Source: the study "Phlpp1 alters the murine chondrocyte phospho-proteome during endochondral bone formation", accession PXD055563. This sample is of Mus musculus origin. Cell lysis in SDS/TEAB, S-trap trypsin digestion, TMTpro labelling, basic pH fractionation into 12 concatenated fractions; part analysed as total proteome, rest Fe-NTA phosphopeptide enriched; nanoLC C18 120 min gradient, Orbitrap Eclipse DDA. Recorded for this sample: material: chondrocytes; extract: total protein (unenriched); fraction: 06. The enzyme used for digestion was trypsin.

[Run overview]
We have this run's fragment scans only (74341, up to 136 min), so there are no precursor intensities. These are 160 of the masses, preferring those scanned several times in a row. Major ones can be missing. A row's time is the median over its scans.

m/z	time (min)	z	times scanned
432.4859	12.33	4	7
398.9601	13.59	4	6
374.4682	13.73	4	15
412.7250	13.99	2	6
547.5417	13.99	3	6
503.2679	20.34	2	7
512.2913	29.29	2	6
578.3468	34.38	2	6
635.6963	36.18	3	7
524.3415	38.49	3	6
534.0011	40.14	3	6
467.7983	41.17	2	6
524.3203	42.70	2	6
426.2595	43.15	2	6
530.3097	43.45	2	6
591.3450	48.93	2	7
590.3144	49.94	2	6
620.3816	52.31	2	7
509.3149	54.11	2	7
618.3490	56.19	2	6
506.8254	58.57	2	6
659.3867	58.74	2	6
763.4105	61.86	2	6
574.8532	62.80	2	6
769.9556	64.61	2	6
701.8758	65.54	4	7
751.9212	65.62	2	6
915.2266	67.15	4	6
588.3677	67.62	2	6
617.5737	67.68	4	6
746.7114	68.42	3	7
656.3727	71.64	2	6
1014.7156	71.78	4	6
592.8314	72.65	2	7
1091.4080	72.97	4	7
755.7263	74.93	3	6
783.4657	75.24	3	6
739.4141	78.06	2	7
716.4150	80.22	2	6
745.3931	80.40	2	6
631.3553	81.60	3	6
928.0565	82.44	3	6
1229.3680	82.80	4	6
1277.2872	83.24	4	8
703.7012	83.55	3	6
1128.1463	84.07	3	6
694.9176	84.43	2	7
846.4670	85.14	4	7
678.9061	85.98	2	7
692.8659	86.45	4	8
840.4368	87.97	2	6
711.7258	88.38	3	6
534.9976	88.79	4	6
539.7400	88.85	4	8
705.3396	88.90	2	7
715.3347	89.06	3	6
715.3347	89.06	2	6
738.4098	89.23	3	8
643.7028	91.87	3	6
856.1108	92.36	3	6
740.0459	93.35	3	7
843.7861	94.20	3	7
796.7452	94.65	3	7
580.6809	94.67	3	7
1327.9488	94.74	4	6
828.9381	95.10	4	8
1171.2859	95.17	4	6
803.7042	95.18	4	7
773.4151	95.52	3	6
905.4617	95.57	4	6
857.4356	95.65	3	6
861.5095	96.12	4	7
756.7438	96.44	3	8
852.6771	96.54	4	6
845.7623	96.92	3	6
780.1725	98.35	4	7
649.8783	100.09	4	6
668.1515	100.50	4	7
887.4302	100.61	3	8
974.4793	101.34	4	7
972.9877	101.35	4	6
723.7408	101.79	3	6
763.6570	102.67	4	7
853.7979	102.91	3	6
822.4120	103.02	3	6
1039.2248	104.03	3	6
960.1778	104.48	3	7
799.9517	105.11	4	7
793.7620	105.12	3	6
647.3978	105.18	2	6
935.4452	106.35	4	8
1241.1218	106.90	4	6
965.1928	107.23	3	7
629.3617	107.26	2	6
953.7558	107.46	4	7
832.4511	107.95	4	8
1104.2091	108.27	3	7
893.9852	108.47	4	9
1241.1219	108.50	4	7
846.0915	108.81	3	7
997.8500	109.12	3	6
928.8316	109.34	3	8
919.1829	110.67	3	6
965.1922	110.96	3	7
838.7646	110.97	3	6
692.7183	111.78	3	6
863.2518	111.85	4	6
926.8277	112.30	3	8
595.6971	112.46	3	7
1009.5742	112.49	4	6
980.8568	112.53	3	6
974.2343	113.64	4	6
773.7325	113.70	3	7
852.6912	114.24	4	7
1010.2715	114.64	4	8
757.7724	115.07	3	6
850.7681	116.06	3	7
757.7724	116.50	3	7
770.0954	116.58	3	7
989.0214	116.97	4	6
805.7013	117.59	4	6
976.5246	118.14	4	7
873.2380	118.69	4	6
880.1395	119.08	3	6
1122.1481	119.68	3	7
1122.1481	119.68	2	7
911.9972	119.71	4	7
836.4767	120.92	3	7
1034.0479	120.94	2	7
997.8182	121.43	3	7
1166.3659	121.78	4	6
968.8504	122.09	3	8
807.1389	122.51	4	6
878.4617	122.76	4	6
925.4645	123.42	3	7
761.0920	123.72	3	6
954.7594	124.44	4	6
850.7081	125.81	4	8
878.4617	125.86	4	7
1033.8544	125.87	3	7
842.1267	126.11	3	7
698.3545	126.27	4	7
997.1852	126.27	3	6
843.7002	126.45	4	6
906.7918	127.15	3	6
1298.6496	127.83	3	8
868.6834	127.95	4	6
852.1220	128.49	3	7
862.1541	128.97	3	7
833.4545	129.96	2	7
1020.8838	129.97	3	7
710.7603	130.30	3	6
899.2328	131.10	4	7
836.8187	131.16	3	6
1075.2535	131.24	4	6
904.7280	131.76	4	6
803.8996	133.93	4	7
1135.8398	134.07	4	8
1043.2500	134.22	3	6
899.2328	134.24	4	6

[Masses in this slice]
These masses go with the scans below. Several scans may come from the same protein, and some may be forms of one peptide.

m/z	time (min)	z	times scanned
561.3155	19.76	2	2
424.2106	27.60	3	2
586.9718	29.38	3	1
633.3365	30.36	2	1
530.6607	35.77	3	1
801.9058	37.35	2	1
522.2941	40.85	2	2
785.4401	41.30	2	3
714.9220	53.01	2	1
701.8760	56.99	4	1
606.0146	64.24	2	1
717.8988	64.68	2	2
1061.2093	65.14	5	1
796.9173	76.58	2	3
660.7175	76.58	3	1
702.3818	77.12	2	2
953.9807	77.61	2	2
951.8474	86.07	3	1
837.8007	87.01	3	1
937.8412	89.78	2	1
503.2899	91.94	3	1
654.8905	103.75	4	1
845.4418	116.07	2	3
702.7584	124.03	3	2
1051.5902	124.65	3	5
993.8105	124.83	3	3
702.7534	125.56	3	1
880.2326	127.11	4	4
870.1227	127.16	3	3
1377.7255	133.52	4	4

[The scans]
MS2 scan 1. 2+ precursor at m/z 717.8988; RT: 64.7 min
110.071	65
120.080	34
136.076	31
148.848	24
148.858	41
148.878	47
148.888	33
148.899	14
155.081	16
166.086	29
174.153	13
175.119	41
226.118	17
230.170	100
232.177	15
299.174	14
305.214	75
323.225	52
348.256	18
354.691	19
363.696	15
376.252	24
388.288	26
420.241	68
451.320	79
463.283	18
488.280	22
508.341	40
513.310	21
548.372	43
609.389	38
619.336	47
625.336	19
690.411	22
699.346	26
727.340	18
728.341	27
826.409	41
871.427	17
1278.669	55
Fragment ions: 451.320 y1 +K[TMTpro] | 508.341 y2 +G | 609.389 y3 +T | 420.241 b1 +[TMTpro]-D | 727.340 b3 +C[Carbamidomethyl]F | 826.409 b4 +V | 699.346 a3 | 120.080 F immonium | 305.214 intact tag
Candidate sequences: {"[TMTpro]-DC[Carbamidomethyl]FVTGK[TMTpro]": 0.99}

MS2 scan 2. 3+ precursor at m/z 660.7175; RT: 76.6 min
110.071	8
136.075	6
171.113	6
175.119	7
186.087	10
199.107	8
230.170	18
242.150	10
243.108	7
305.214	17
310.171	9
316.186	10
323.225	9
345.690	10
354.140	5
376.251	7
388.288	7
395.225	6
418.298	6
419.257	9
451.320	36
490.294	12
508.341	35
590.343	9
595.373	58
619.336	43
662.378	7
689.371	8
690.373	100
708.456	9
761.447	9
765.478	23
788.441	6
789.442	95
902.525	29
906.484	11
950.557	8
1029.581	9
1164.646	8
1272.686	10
Fragment ions: 451.320 y1 +K[TMTpro] | 508.341 y2 +G | 595.373 y3 +S | 708.456 y4 +L | 765.478 y5 +G | 950.557 y7 +GQ | 419.257 b1 +[TMTpro]-N | 490.294 b2 +A | 619.336 b3 +E | 690.373 b4 +A | 789.442 b5 +V | 902.525 b6 +L | 1272.686 b10 | 662.378 a4 | 761.447 a5 | 171.113 int. AV | 186.087 int. QG | 242.150 int. LQ | 243.108 int. GQG | 305.214 intact tag
Candidate sequences: {"[TMTpro]-NAEAVLQGQGLSGK[TMTpro]": 0.99}

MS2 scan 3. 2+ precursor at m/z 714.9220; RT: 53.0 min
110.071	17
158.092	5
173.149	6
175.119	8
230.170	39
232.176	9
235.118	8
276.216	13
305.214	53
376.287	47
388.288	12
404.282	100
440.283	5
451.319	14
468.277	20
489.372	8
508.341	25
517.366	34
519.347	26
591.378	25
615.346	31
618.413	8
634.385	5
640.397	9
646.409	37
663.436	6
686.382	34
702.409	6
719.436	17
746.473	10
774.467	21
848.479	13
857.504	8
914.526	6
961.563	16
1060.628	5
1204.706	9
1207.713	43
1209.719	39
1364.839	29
Fragment ions: 451.319 y1 +K[TMTpro] | 508.341 y2 +G | 404.282 b1 +[TMTpro]-V | 517.366 b2 +I | 646.409 b3 +E | 774.467 b4 +Q | 591.378 y3-CH4SO | 719.436 y4-CH4SO | 848.479 y5-CH4SO | 961.563 y6-CH4SO | 857.504 b5-CH4SO | 914.526 b6-CH4SO | 376.287 a1 | 489.372 a2 | 618.413 a3 | 746.473 a4 | 305.214 intact tag
Candidate sequences: {"[TMTpro]-VIEQM[Oxidation]GK[TMTpro]": 0.99}

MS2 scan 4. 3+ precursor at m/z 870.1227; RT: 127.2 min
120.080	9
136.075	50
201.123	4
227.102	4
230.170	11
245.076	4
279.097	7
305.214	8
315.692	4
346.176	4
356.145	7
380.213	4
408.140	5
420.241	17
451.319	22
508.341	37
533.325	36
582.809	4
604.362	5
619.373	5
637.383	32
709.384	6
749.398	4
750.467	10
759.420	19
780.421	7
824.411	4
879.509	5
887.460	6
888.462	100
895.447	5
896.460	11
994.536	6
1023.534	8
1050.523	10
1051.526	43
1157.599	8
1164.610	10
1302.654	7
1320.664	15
Fragment ions: 451.319 y1 +K[TMTpro] | 508.341 y2 +G | 637.383 y3 +E | 750.467 y4 +I | 879.509 y5 +E | 994.536 y6 +D | 1157.599 y7 +Y | 420.241 b1 +[TMTpro]-D | 533.325 b2 +L | 759.420 b4 +PE | 888.462 b5 +E | 1051.526 b6 +Y | 1164.610 b7 +L | 619.373 y3-H2O | 1320.664 b9-H2O | 1023.534 a6 | 201.123 int. LS | 227.102 int. PE | 245.076 int. DE | 279.097 int. YD | 356.145 int. PEE | 408.140 int. YDE | 136.075 Y immonium | 305.214 intact tag
Candidate sequences: {"[TMTpro]-DLPEEYLSSIYDEIEGK[TMTpro]": 0.99}

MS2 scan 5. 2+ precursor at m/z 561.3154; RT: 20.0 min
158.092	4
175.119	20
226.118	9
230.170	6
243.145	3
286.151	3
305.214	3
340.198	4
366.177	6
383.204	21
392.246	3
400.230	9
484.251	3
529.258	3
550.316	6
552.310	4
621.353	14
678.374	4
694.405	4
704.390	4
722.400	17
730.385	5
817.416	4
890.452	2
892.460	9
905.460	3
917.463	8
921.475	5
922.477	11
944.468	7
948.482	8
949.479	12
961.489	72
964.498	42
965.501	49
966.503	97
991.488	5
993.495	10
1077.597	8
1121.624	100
Fragment ions: 175.119 y1 +R | 400.230 y3 +PQ | 730.385 y7 | 392.246 b1 +[TMTpro]-S | 550.316 b3 +GT | 621.353 b4 +A | 722.400 b5 +T | 158.092 y1-NH3 | 286.151 y2-NH3 | 383.204 y3-NH3 | 484.251 y4-NH3 | 704.390 b5-H2O | 694.405 a5 | 552.310 precursor-H2O++ | 1121.624 precursor | 305.214 intact tag
Candidate sequences: {"[TMTpro]-SGTATPQR": 0.99}

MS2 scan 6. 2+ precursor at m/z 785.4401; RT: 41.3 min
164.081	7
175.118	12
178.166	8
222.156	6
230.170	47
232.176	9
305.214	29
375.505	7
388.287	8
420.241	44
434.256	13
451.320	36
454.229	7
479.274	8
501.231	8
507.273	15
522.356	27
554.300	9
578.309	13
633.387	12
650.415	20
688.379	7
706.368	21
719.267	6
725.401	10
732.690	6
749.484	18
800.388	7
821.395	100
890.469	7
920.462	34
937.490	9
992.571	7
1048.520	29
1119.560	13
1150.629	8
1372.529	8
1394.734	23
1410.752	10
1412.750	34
Fragment ions: 451.320 y1 +K[TMTpro] | 522.356 y2 +A | 650.415 y3 +Q | 749.484 y4 +V | 992.571 y6 +QD | 1150.629 y8 +SA | 420.241 b1 +[TMTpro]-D | 507.273 b2 +S | 578.309 b3 +A | 706.368 b4 +Q | 821.395 b5 +D | 920.462 b6 +V | 1048.520 b7 +Q | 1119.560 b8 +A | 633.387 y3-NH3 | 479.274 a2 | 305.214 intact tag
Candidate sequences: {"[TMTpro]-DSAQDVQAK[TMTpro]": 0.99}

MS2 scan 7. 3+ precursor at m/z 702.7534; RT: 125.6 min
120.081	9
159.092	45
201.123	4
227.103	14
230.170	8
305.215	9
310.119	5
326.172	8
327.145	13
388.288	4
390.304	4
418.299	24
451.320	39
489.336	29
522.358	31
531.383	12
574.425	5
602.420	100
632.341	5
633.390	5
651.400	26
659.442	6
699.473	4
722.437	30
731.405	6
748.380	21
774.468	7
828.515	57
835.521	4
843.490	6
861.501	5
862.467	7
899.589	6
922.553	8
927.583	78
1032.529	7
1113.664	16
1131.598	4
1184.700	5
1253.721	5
Fragment ions: 451.320 y1 +K[TMTpro] | 522.358 y2 +A | 651.400 y3 +E | 722.437 y4 +A | 835.521 y5 +L | 922.553 y6 +S | 418.299 b1 +[TMTpro]-L | 489.336 b2 +A | 602.420 b3 +I | 699.473 b4 +P | 828.515 b5 +E | 927.583 b6 +V | 1113.664 b7 +W | 1184.700 b8 +A | 633.390 y3-H2O | 1253.721 b9-H2O | 390.304 a1 | 574.425 a3 | 899.589 a6 | 201.123 int. SL | 227.103 int. PE | 326.172 int. PEV | 159.092 W immonium | 305.215 intact tag
Candidate sequences: {"[TMTpro]-LAIPEVWASLAEAK[TMTpro]": 0.99}

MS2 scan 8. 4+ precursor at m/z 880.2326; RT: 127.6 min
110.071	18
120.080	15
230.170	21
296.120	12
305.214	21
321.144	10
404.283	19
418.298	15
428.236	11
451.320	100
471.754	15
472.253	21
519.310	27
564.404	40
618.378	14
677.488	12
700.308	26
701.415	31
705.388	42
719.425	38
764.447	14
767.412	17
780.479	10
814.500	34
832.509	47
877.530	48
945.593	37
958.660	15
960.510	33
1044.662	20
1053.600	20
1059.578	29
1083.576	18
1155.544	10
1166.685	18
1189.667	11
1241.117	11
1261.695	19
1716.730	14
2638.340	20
Fragment ions: 451.320 y1 +K[TMTpro] | 564.404 y2 +I | 780.479 y4 +SE | 877.530 y5 +P | 618.378 b3 +[TMTpro]-AEI | 719.425 b4 +T | 832.509 b5 +L | 945.593 b6 +L | 1044.662 b7 +V | 701.415 b4-H2O | 814.500 b5-H2O | 700.308 int. PPGFWD | 120.080 F immonium | 305.214 intact tag
Candidate sequences: {"[TMTpro]-AEITLLVQGQEPPGFWDVLGGEPSEIK[TMTpro]": 0.90}

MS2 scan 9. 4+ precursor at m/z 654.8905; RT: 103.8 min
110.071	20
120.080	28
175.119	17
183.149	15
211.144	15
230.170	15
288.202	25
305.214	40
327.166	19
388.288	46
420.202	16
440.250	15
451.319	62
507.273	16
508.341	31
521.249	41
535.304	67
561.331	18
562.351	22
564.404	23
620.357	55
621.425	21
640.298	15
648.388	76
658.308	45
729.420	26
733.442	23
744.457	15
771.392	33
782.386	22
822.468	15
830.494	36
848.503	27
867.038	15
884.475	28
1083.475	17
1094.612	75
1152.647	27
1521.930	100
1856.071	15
Fragment ions: 175.119 y1 +R | 420.202 y4 +GMG | 521.249 y5 +T | 658.308 y6 +H | 771.392 y7 +L | 884.475 y8 +L | 1094.612 y10 +PL | 1856.071 y14 | 535.304 b2 +[TMTpro]-TE | 648.388 b3 +I | 848.503 b5 +LS | 867.038 b10++ | 640.298 y6-H2O | 830.494 b5-H2O | 183.149 int. PL-CO | 211.144 int. PL | 562.351 int. EK[TMTpro] | 110.071 H immonium | 305.214 intact tag
Candidate sequences: {"[TMTpro]-TEILSLEK[TMTpro]PLLLHTGMGR": 0.99}

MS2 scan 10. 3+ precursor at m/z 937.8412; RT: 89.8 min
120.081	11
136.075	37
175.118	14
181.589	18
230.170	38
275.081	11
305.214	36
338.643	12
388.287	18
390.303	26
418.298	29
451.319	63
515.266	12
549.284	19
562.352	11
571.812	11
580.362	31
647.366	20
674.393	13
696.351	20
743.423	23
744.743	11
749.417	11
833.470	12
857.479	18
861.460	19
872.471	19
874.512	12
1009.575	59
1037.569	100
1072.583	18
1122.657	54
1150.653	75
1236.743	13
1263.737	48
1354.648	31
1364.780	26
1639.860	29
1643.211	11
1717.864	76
Fragment ions: 451.319 y1 +K[TMTpro] | 580.362 y2 +E | 743.423 y3 +Y | 872.471 y4 +E | 1072.583 y6 +SL | 874.512 b5 | 1037.569 b6 +Y | 1150.653 b7 +I | 1263.737 b8 +L | 1364.780 b9 +T | 562.352 y2-H2O | 857.479 b5-NH3 | 1009.575 a6 | 1122.657 a7 | 275.081 int. C[Carbamidomethyl]N | 136.075 Y immonium | 305.214 intact tag
Candidate sequences: {"[TMTpro]-RVENAYILTC[Carbamidomethyl]NVSLEYEK[TMTpro] with an M+2 precursor": 0.60, "[TMTpro]-QVRDAYILTC[Carbamidomethyl]NVSLEYEK[TMTpro] with an M+2 precursor": 0.35}
Different peptides fit this precursor.

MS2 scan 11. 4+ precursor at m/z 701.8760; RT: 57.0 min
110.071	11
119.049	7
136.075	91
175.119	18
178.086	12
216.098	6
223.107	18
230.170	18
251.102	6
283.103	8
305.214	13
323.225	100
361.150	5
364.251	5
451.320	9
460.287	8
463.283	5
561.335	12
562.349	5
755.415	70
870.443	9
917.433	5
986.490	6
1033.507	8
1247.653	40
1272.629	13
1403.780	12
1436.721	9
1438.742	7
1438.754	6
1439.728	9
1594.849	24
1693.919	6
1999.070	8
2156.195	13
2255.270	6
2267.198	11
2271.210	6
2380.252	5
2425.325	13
Fragment ions: none
Candidate sequences: no peptide assigned

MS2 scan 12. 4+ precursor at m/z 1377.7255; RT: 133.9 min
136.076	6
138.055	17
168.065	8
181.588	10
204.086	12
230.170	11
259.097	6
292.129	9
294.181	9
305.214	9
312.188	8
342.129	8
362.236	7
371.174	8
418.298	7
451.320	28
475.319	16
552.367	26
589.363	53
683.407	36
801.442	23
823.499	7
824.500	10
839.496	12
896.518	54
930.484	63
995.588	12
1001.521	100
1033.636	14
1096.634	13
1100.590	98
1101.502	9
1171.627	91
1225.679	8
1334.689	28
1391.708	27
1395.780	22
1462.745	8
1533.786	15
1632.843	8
Fragment ions: none
Candidate sequences: not identified

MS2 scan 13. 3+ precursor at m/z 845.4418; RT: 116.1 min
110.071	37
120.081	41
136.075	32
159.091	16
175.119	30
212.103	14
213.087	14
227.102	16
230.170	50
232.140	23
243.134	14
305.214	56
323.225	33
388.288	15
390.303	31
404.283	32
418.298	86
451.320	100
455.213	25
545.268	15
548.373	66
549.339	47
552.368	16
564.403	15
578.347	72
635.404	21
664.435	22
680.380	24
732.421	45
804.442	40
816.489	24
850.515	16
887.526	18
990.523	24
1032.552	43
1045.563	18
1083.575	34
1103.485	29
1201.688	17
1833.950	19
Fragment ions: none
Candidate sequences: no reliable match

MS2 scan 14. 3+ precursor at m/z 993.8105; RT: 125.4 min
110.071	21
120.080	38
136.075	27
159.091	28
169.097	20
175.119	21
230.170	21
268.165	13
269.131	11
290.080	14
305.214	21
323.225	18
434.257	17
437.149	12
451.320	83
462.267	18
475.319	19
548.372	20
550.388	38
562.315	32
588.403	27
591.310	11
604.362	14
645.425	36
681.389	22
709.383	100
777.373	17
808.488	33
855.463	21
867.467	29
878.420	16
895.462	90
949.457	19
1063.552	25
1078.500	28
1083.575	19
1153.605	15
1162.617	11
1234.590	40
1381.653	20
Fragment ions: 175.119 y1 +R | 462.267 y4 +SSI | 591.310 y5 +E | 777.373 y7 +GE | 878.420 y8 +T | 949.457 y9 +A | 1078.500 y10 +E | 1234.590 y12 +GV | 1381.653 y13 +F | 434.257 b1 +[TMTpro]-E | 562.315 b2 +Q | 709.383 b3 +F | 895.462 b4 +W | 1063.552 b6 +PA | 1162.617 b7 +V | 681.389 a3 | 867.467 a4 | 169.097 int. PA | 268.165 int. PAV | 290.080 int. C[Carbamidomethyl]E | 437.149 int. C[Carbamidomethyl]EF | 120.080 F immonium | 159.091 W immonium | 305.214 intact tag
Candidate sequences: {"[TMTpro]-EQFWPAVC[Carbamidomethyl]EFFGVEATGEESSIR": 0.99}

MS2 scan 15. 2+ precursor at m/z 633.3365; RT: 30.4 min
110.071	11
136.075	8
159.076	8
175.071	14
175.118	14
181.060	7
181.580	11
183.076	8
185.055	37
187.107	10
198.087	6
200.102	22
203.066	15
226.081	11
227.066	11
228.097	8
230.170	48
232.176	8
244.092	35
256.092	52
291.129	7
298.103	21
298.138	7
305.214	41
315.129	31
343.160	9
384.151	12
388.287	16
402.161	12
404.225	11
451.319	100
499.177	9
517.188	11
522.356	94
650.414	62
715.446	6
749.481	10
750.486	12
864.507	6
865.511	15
Against scan 6, this peptide measures about 304.21 Da lighter. Recurring here: scan 6's y1, y2, y3 and y4. Shifted by that mass: scan 6's b2 to 203.066, b4 to 402.161, b5 to 517.188.
Fragment ions: 451.319 y1 +K[TMTpro] | 522.356 y2 +A | 650.414 y3 +Q | 749.481 y4 +V | 864.507 y5 +D | 203.066 b2 +DS | 402.161 b4 +AQ | 517.188 b5 +D | 185.055 b2-H2O | 256.092 b3-H2O | 384.151 b4-H2O | 499.177 b5-H2O | 175.071 a2 | 159.076 int. SA | 200.102 int. AQ | 244.092 int. QD | 315.129 int. AQD | 343.160 int. QDV | 305.214 intact tag
Candidate sequences: {"DSAQDVQAK[TMTpro]": 0.99}

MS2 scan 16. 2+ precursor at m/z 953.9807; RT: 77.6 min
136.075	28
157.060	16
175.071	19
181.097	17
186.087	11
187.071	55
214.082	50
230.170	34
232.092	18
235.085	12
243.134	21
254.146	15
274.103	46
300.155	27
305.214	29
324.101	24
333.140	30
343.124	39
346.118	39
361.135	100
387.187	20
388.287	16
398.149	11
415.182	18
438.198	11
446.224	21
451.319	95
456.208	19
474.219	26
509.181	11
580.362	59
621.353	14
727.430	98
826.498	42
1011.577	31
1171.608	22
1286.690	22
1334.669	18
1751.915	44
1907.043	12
Fragment ions: 451.319 y1 +K[TMTpro] | 580.362 y2 +E | 727.430 y3 +F | 826.498 y4 +V | 1011.577 y6 +GQ | 1171.608 y7 +C[Carbamidomethyl] | 1334.669 y8 +Y | 175.071 b2 +SS | 232.092 b3 +G | 361.135 b4 +E | 474.219 b5 +I | 157.060 b2-H2O | 214.082 b3-H2O | 343.124 b4-H2O | 456.208 b5-H2O | 333.140 a4 | 446.224 a5 | 186.087 int. GQ | 187.071 int. GE | 243.134 int. EI | 274.103 int. SGE | 300.155 int. GEI | 324.101 int. YC[Carbamidomethyl] | 346.118 int. C[Carbamidomethyl]GQ | 387.187 int. SGEI | 509.181 int. YC[Carbamidomethyl]GQ | 136.075 Y immonium | 305.214 intact tag
Candidate sequences: {"SSGEIVYC[Carbamidomethyl]GQVFEK[TMTpro]": 0.99}

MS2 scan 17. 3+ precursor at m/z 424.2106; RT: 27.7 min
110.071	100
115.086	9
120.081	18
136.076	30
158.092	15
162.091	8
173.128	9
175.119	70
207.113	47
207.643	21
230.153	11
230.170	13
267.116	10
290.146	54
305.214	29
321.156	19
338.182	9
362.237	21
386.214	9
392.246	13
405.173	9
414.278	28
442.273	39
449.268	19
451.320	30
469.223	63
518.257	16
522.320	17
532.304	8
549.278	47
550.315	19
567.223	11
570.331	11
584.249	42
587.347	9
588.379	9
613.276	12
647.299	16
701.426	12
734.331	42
Fragment ions: 175.119 y1 +R | 338.182 y2 +Y | 469.223 y3 +M | 584.249 y4 +N[Deamidated] | 392.246 b1 +[TMTpro]-S | 449.268 b2 +G | 550.315 b3 +T | 158.092 y1-NH3 | 321.156 y2-NH3 | 567.223 y4-NH3 | 532.304 b3-H2O | 522.320 a3 | 110.071 H immonium | 136.076 Y immonium | 305.214 intact tag
Candidate sequences: {"[TMTpro]-SGTHN[Deamidated]MYR": 0.99}

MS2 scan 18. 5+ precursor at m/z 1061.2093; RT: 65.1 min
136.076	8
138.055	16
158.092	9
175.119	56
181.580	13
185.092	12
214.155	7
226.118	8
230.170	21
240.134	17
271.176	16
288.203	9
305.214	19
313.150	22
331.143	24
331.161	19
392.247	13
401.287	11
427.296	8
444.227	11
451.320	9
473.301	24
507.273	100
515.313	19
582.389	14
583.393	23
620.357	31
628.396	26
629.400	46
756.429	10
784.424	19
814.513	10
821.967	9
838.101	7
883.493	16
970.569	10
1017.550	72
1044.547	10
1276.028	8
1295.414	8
Fragment ions: none
Candidate sequences: unassigned

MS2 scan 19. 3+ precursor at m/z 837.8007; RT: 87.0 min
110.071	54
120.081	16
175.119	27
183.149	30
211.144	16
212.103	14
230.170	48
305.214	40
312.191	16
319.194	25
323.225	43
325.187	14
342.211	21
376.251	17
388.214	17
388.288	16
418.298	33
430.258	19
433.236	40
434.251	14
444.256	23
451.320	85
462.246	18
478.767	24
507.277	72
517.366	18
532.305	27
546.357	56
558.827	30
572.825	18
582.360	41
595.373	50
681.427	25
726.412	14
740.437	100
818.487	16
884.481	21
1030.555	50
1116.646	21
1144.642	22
Fragment ions: 451.320 y1 +K[TMTpro] | 595.373 y3 +GS | 726.412 y4 +M | 884.481 y6 +GT | 418.298 b1 +[TMTpro]-I | 546.357 b2 +Q | 342.211 b3++ +H | 740.437 b4 +G | 444.256 b5++ +F | 1144.642 b8 +SGI | 572.825 b8++ | 478.767 b6-H2O++ | 507.277 b7-H2O++ | 1116.646 a8 | 183.149 int. IP-CO | 211.144 int. IP | 312.191 int. PIT | 110.071 H immonium | 120.081 F immonium | 305.214 intact tag
Candidate sequences: {"[TMTpro]-IQHGFSGIPITATGTMGSK[TMTpro]": 0.99}

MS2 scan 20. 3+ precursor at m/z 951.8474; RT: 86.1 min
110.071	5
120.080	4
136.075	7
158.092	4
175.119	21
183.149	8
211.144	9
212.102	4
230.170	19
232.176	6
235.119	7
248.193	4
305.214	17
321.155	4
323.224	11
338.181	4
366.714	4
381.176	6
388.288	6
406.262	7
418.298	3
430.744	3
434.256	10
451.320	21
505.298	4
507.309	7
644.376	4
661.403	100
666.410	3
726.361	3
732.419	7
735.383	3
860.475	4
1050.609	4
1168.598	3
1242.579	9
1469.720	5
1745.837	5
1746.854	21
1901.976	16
Fragment ions: 451.320 y1 +K[TMTpro] | 666.410 y3 +TN | 1050.609 y7 | 406.262 b1 +[TMTpro]-T | 507.309 b2 +T | 732.419 b5 +PGA | 860.475 b6 +Q | 305.214 intact tag
Candidate sequences: {"[TMTpro]-TTPGAQVSNLGMENVPLSSTNK[TMTpro]": 0.90}

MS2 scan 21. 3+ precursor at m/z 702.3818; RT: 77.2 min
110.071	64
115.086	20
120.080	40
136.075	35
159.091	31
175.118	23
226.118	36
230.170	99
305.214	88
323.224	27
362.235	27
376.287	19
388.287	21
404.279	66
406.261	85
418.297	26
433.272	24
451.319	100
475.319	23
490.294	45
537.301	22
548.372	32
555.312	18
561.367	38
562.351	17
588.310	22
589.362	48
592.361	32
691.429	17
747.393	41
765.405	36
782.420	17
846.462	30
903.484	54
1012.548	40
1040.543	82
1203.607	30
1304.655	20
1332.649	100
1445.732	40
Fragment ions: 451.319 y1 +K[TMTpro] | 782.420 y4 +DSE | 418.297 b1 +[TMTpro]-L | 592.361 b3 +SS | 691.429 b4 +V | 562.351 y2-H2O | 120.080 F immonium | 305.214 intact tag
Candidate sequences: {"[TMTpro]-LSSVTAGQFQDSEK[TMTpro]": 0.90}

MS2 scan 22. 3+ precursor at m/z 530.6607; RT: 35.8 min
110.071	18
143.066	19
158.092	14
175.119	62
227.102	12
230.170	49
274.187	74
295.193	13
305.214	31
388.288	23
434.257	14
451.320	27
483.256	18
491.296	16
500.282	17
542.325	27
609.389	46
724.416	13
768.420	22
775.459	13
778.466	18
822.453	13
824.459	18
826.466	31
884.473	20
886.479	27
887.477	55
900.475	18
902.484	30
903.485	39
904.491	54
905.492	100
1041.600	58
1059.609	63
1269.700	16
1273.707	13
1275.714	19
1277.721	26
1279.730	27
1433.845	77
Fragment ions: none
Candidate sequences: no reliable match

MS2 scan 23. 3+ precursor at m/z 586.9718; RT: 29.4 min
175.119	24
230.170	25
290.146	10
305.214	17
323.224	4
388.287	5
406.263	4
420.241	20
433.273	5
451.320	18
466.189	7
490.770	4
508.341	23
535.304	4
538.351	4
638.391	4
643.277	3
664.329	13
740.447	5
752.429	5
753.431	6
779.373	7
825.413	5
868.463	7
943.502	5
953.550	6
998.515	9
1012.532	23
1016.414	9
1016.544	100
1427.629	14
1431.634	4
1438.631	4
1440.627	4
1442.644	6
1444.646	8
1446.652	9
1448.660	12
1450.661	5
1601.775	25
Fragment ions: 175.119 y1 +R | 290.146 y2 +D | 490.770 y5++ +EK[TMTpro]E | 406.263 b1 +[TMTpro]-T | 535.304 b2 +E | 779.373 b4 +ED | 305.214 intact tag
Candidate sequences: {"[TMTpro]-TEEDEK[TMTpro]EDR": 0.90}

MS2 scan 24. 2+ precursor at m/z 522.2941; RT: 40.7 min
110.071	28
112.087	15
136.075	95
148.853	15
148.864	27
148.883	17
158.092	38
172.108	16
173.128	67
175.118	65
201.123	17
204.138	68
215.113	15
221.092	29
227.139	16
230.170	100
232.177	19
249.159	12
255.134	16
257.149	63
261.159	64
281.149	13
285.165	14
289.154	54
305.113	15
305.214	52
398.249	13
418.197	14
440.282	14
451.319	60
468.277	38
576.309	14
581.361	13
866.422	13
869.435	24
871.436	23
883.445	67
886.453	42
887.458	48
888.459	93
Fragment ions: 175.118 y1 +R | 576.309 y6 | 468.277 b1 +[TMTpro]-Y | 581.361 b2 +L | 158.092 y1-NH3 | 215.113 y2-NH3 | 440.282 a1 | 112.087 R-NH3 immonium | 136.075 Y immonium | 305.214 intact tag
Candidate sequences: {"[TMTpro]-YLSGSGR": 0.95}

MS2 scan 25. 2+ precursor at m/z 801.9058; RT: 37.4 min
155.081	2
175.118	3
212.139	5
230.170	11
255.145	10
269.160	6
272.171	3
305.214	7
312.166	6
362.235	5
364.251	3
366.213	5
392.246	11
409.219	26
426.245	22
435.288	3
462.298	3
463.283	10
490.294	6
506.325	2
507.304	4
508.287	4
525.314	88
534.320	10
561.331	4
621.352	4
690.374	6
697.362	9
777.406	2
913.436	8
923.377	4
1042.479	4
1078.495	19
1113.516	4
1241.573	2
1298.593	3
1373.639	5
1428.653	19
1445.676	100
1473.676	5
Fragment ions: 175.118 y1 +R | 272.171 y2 +P | 426.245 y4 +PG | 525.314 y5 +V | 697.362 y7 +GD | 913.436 y9 +SE | 1042.479 y10 +E | 1113.516 y11 +A | 1241.573 y12 +Q | 362.235 b1 +[TMTpro]-G | 490.294 b2 +Q | 561.331 b3 +A | 690.374 b4 +E | 777.406 b5 +S | 1078.495 b8 +EGD | 255.145 y2-NH3 | 312.166 y3-NH3 | 409.219 y4-NH3 | 508.287 y5-NH3 | 462.298 a2 | 155.081 int. PG | 305.214 intact tag
Candidate sequences: {"[TMTpro]-GQAESEGDVPGPR": 0.99}

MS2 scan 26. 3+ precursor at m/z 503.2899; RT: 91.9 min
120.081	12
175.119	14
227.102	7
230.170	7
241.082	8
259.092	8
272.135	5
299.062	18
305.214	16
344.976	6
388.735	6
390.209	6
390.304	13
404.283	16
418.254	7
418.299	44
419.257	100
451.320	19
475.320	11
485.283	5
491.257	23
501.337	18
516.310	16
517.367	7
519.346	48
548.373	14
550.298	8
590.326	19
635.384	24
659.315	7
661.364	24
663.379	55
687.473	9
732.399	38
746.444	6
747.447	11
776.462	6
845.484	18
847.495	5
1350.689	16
Fragment ions: 175.119 y1 +R | 390.209 y3 +TN | 491.257 y4 +T | 590.326 y5 +V | 661.364 y6 +A | 732.399 y7 +A | 845.484 y8 +L | 419.257 b1 +[TMTpro]-N | 516.310 b2 +P | 663.379 b3 +F | 776.462 b4 +L | 847.495 b5 +A | 272.135 y2-NH3 | 635.384 a3 | 120.081 F immonium | 305.214 intact tag
Candidate sequences: {"[TMTpro]-NPFLAAVTTNR": 0.99}

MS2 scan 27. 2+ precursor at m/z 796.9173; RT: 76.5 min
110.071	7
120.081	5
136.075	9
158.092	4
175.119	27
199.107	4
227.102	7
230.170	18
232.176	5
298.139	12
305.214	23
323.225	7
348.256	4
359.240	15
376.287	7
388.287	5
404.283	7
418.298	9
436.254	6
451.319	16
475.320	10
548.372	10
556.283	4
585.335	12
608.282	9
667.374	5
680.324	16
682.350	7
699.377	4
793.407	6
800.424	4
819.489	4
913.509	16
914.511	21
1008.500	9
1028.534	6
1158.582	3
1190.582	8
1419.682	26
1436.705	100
Fragment ions: 175.119 y1 +R | 359.240 y3 +AI | 585.335 y5 +PE | 699.377 y6 +N | 800.424 y7 +T | 913.509 y8 +L | 1028.534 y9 +D | 436.254 b1 +[TMTpro]-M | 680.324 b3 +ED | 793.407 b4 +L | 1008.500 b6 +TN | 158.092 y1-NH3 | 682.350 y6-NH3 | 298.139 int. PEA | 305.214 intact tag
Candidate sequences: {"[TMTpro]-MEDLTNPEAIR": 0.99}

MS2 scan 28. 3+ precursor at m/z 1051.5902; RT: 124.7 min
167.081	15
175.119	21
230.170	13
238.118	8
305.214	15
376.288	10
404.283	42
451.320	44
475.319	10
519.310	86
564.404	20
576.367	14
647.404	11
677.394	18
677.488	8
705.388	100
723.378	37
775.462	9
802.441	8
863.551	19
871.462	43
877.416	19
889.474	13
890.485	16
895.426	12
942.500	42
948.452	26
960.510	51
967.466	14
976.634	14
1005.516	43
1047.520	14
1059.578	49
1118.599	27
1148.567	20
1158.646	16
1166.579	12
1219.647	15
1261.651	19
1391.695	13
Fragment ions: 451.320 y1 +K[TMTpro] | 564.404 y2 +L | 677.488 y3 +L | 863.551 y5 +GE | 976.634 y6 +I | 404.283 b1 +[TMTpro]-V | 475.319 b2 +A | 576.367 b3 +T | 647.404 b4 +A | 775.462 b5 +Q | 890.485 b6 +D | 1005.516 b7 +D | 1118.599 b8 +I | 1219.647 b9 +T | 1391.695 b11 +GD | 376.288 a1 | 305.214 intact tag
Candidate sequences: {"[TMTpro]-VATAQDDITGDGTTSNVLIIGELLK[TMTpro]": 0.99}

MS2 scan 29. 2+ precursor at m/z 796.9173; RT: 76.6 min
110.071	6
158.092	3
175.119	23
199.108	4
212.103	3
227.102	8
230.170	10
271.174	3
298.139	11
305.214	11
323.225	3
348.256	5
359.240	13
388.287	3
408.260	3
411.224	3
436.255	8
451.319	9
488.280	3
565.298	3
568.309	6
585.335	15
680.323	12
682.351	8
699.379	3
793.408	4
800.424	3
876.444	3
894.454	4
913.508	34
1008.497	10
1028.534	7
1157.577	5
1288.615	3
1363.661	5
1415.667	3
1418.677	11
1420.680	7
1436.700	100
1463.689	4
Same precursor as scan 27 and at about the same time. The peaks in common include that scan's b6, y1, y3, y5, y6, y7, y8 and y9.
Fragment ions: 175.119 y1 +R | 359.240 y3 +AI | 488.280 y4 +E | 585.335 y5 +P | 699.379 y6 +N | 800.424 y7 +T | 913.508 y8 +L | 1028.534 y9 +D | 1157.577 y10 +E | 436.255 b1 +[TMTpro]-M | 565.298 b2 +E | 680.323 b3 +D | 793.408 b4 +L | 894.454 b5 +T | 1008.497 b6 +N | 158.092 y1-NH3 | 271.174 y2-NH3 | 568.309 y5-NH3 | 682.351 y6-NH3 | 876.444 b5-H2O | 408.260 a1 | 199.108 int. PE-CO | 212.103 int. NP | 227.102 int. PE | 298.139 int. PEA | 411.224 int. PEAI | 305.214 intact tag
Candidate sequences: {"[TMTpro]-MEDLTNPEAIR": 0.99}

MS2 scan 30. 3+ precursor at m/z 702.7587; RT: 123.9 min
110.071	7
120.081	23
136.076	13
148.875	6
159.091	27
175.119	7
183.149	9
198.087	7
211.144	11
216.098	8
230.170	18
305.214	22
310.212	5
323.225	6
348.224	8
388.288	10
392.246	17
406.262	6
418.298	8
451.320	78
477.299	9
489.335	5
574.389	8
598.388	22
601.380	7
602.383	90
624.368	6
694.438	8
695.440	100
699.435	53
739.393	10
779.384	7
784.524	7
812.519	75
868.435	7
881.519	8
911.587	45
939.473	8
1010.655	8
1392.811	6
Fragment ions: 451.320 y1 +K[TMTpro] | 598.388 y2 +F | 695.440 y3 +P | 348.224 y3++ | 881.519 y4 +W | 392.246 b1 +[TMTpro]-S | 602.383 b3 +PL | 699.435 b4 +P | 812.519 b5 +L | 911.587 b6 +V | 1010.655 b7 +V | 574.389 a3 | 784.524 a5 | 183.149 int. PL-CO | 198.087 int. NT-H2O | 211.144 int. PL | 216.098 int. NT | 310.212 int. PLV | 624.368 int. PLVVNT | 120.081 F immonium | 159.091 W immonium | 305.214 intact tag
Candidate sequences: {"[TMTpro]-SPLPLVVNTWPFK[TMTpro]": 0.99}

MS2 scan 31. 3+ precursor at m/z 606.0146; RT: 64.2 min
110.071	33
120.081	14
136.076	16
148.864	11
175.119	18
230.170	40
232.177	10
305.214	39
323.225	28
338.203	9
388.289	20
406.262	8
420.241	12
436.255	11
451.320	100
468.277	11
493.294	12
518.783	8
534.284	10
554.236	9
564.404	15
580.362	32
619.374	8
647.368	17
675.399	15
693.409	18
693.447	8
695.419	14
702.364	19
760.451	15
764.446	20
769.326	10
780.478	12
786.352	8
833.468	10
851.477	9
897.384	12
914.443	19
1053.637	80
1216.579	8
Fragment ions: 451.320 y1 +K[TMTpro] | 580.362 y2 +E | 693.447 y3 +L | 780.478 y4 +S | 406.262 b1 +[TMTpro]-T | 493.294 b2 +S | 693.409 b4 +LS | 764.446 b5 +A | 851.477 b6 +S | 675.399 b4-H2O | 833.468 b6-H2O | 305.214 intact tag
Candidate sequences: {"[TMTpro]-TSLSASNASLEK[TMTpro]": 0.99}

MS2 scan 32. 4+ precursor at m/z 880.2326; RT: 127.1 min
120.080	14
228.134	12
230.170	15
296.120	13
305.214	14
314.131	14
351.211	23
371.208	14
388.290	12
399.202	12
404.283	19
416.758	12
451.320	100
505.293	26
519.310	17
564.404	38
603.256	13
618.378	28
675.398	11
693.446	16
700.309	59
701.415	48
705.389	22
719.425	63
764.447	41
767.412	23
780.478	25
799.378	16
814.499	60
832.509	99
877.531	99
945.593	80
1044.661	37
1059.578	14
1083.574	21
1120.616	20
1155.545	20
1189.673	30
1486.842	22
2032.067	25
Same precursor as scan 8. The peaks in common include that scan's b4, b5, b6, b7, y1, y2, y4 and y5.
Fragment ions: 451.320 y1 +K[TMTpro] | 564.404 y2 +I | 693.446 y3 +E | 780.478 y4 +S | 877.531 y5 +P | 1120.616 y8 +GGE | 2032.067 y16 | 505.293 b2 +[TMTpro]-AE | 618.378 b3 +I | 719.425 b4 +T | 832.509 b5 +L | 945.593 b6 +L | 1044.661 b7 +V | 1486.842 b11 | 701.415 b4-H2O | 814.499 b5-H2O | 228.134 int. VQ | 399.202 int. PPGF | 603.256 int. PGFWD | 700.309 int. PPGFWD | 120.080 F immonium | 305.214 intact tag
Candidate sequences: {"[TMTpro]-AEITLLVQGQEPPGFWDVLGGEPSEIK[TMTpro]": 0.99}

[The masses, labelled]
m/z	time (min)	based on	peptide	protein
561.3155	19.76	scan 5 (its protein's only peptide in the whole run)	[TMTpro]-SGTATPQR	Prkaa1 (rests on one peptide)
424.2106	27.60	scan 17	[TMTpro]-SGTHN[Deamidated]MYR	Rpl18a
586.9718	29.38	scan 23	[TMTpro]-TEEDEK[TMTpro]EDR	a variant or close relative of Ddx19a
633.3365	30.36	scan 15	DSAQDVQAK[TMTpro]	Flii
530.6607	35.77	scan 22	unassigned	-
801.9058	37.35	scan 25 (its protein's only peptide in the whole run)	[TMTpro]-GQAESEGDVPGPR	Cgref1 (rests on one peptide)
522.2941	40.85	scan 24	[TMTpro]-YLSGSGR	Arfgef2
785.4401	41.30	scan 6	[TMTpro]-DSAQDVQAK[TMTpro]	Flii
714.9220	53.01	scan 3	[TMTpro]-VIEQM[Oxidation]GK[TMTpro]	Ddx19a
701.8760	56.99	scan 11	unassigned	-
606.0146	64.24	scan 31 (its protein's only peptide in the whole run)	[TMTpro]-TSLSASNASLEK[TMTpro]	Hmmr (rests on one peptide)
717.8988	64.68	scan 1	[TMTpro]-DC[Carbamidomethyl]FVTGK[TMTpro]	Bms1
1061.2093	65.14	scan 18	unassigned	-
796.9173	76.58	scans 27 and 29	[TMTpro]-MEDLTNPEAIR	Bms1
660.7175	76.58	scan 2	[TMTpro]-NAEAVLQGQGLSGK[TMTpro]	Flii
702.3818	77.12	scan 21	[TMTpro]-LSSVTAGQFQDSEK[TMTpro]	Thada
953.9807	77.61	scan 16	SSGEIVYC[Carbamidomethyl]GQVFEK[TMTpro]	Rpl18a
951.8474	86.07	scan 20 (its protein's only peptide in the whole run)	[TMTpro]-TTPGAQVSNLGMENVPLSSTNK[TMTpro]	Spats2 (rests on one peptide)
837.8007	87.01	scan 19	[TMTpro]-IQHGFSGIPITATGTMGSK[TMTpro]	Impdh1
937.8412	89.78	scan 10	[TMTpro]-RVENAYILTC[Carbamidomethyl]NVSLEYEK[TMTpro] with an M+2 precursor (uncertain)	Cct6a, if the peptide is right
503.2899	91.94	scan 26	[TMTpro]-NPFLAAVTTNR	Por
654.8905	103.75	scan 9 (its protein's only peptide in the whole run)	[TMTpro]-TEILSLEK[TMTpro]PLLLHTGMGR	Nif3l1 (rests on one peptide)
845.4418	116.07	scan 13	unassigned	-
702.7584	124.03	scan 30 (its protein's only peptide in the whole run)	[TMTpro]-SPLPLVVNTWPFK[TMTpro]	Aga (rests on one peptide)
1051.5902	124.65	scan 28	[TMTpro]-VATAQDDITGDGTTSNVLIIGELLK[TMTpro]	Cct6a
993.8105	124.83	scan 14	[TMTpro]-EQFWPAVC[Carbamidomethyl]EFFGVEATGEESSIR	Por
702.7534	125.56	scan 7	[TMTpro]-LAIPEVWASLAEAK[TMTpro]	Thada
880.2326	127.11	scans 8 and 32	[TMTpro]-AEITLLVQGQEPPGFWDVLGGEPSEIK[TMTpro]	Flii
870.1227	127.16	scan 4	[TMTpro]-DLPEEYLSSIYDEIEGK[TMTpro]	Arfgef2
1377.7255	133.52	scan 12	unassigned	-

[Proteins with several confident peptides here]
- Scans 1, 27 and 29: 2 peptides of MKIAA0187 protein (Bms1, Q6ZQH0). These scans cover residues 264-274 and 762-768 of its 1287 residues.
- Scans 2, 6, 8, 15 and 32: 3 peptides of Protein flightless-1 homolog (Flii, Q9JJ28). These scans cover residues 435-443, 688-714 and 849-862 of its 1271 residues.
- Scans 3 and 23: 2 peptides of ATP-dependent RNA helicase DDX19A (Ddx19a, Q61655) or of its close relatives.
- Scans 4 and 24: 2 peptides of Brefeldin A-inhibited guanine nucleotide-exchange protein 2 (Arfgef2, A2A5R2). These scans cover residues 816-832 and 1020-1026 of its 1792 residues.
- Scans 7 and 21: 2 peptides of tRNA (32-2'-O)-methyltransferase regulator THADA (Thada, A8C756). These scans cover residues 804-817 and 1514-1527 of its 1938 residues.
- Scans 14 and 26: 2 peptides of NADPH--cytochrome P450 reductase (Por, P37040). These scans cover residues 221-243 and 280-290 of its 678 residues.
- Scans 16 and 17: 2 peptides of Large ribosomal subunit protein eL20 (Rpl18a, P62717). These scans cover residues 57-70 and 88-95 of its 176 residues.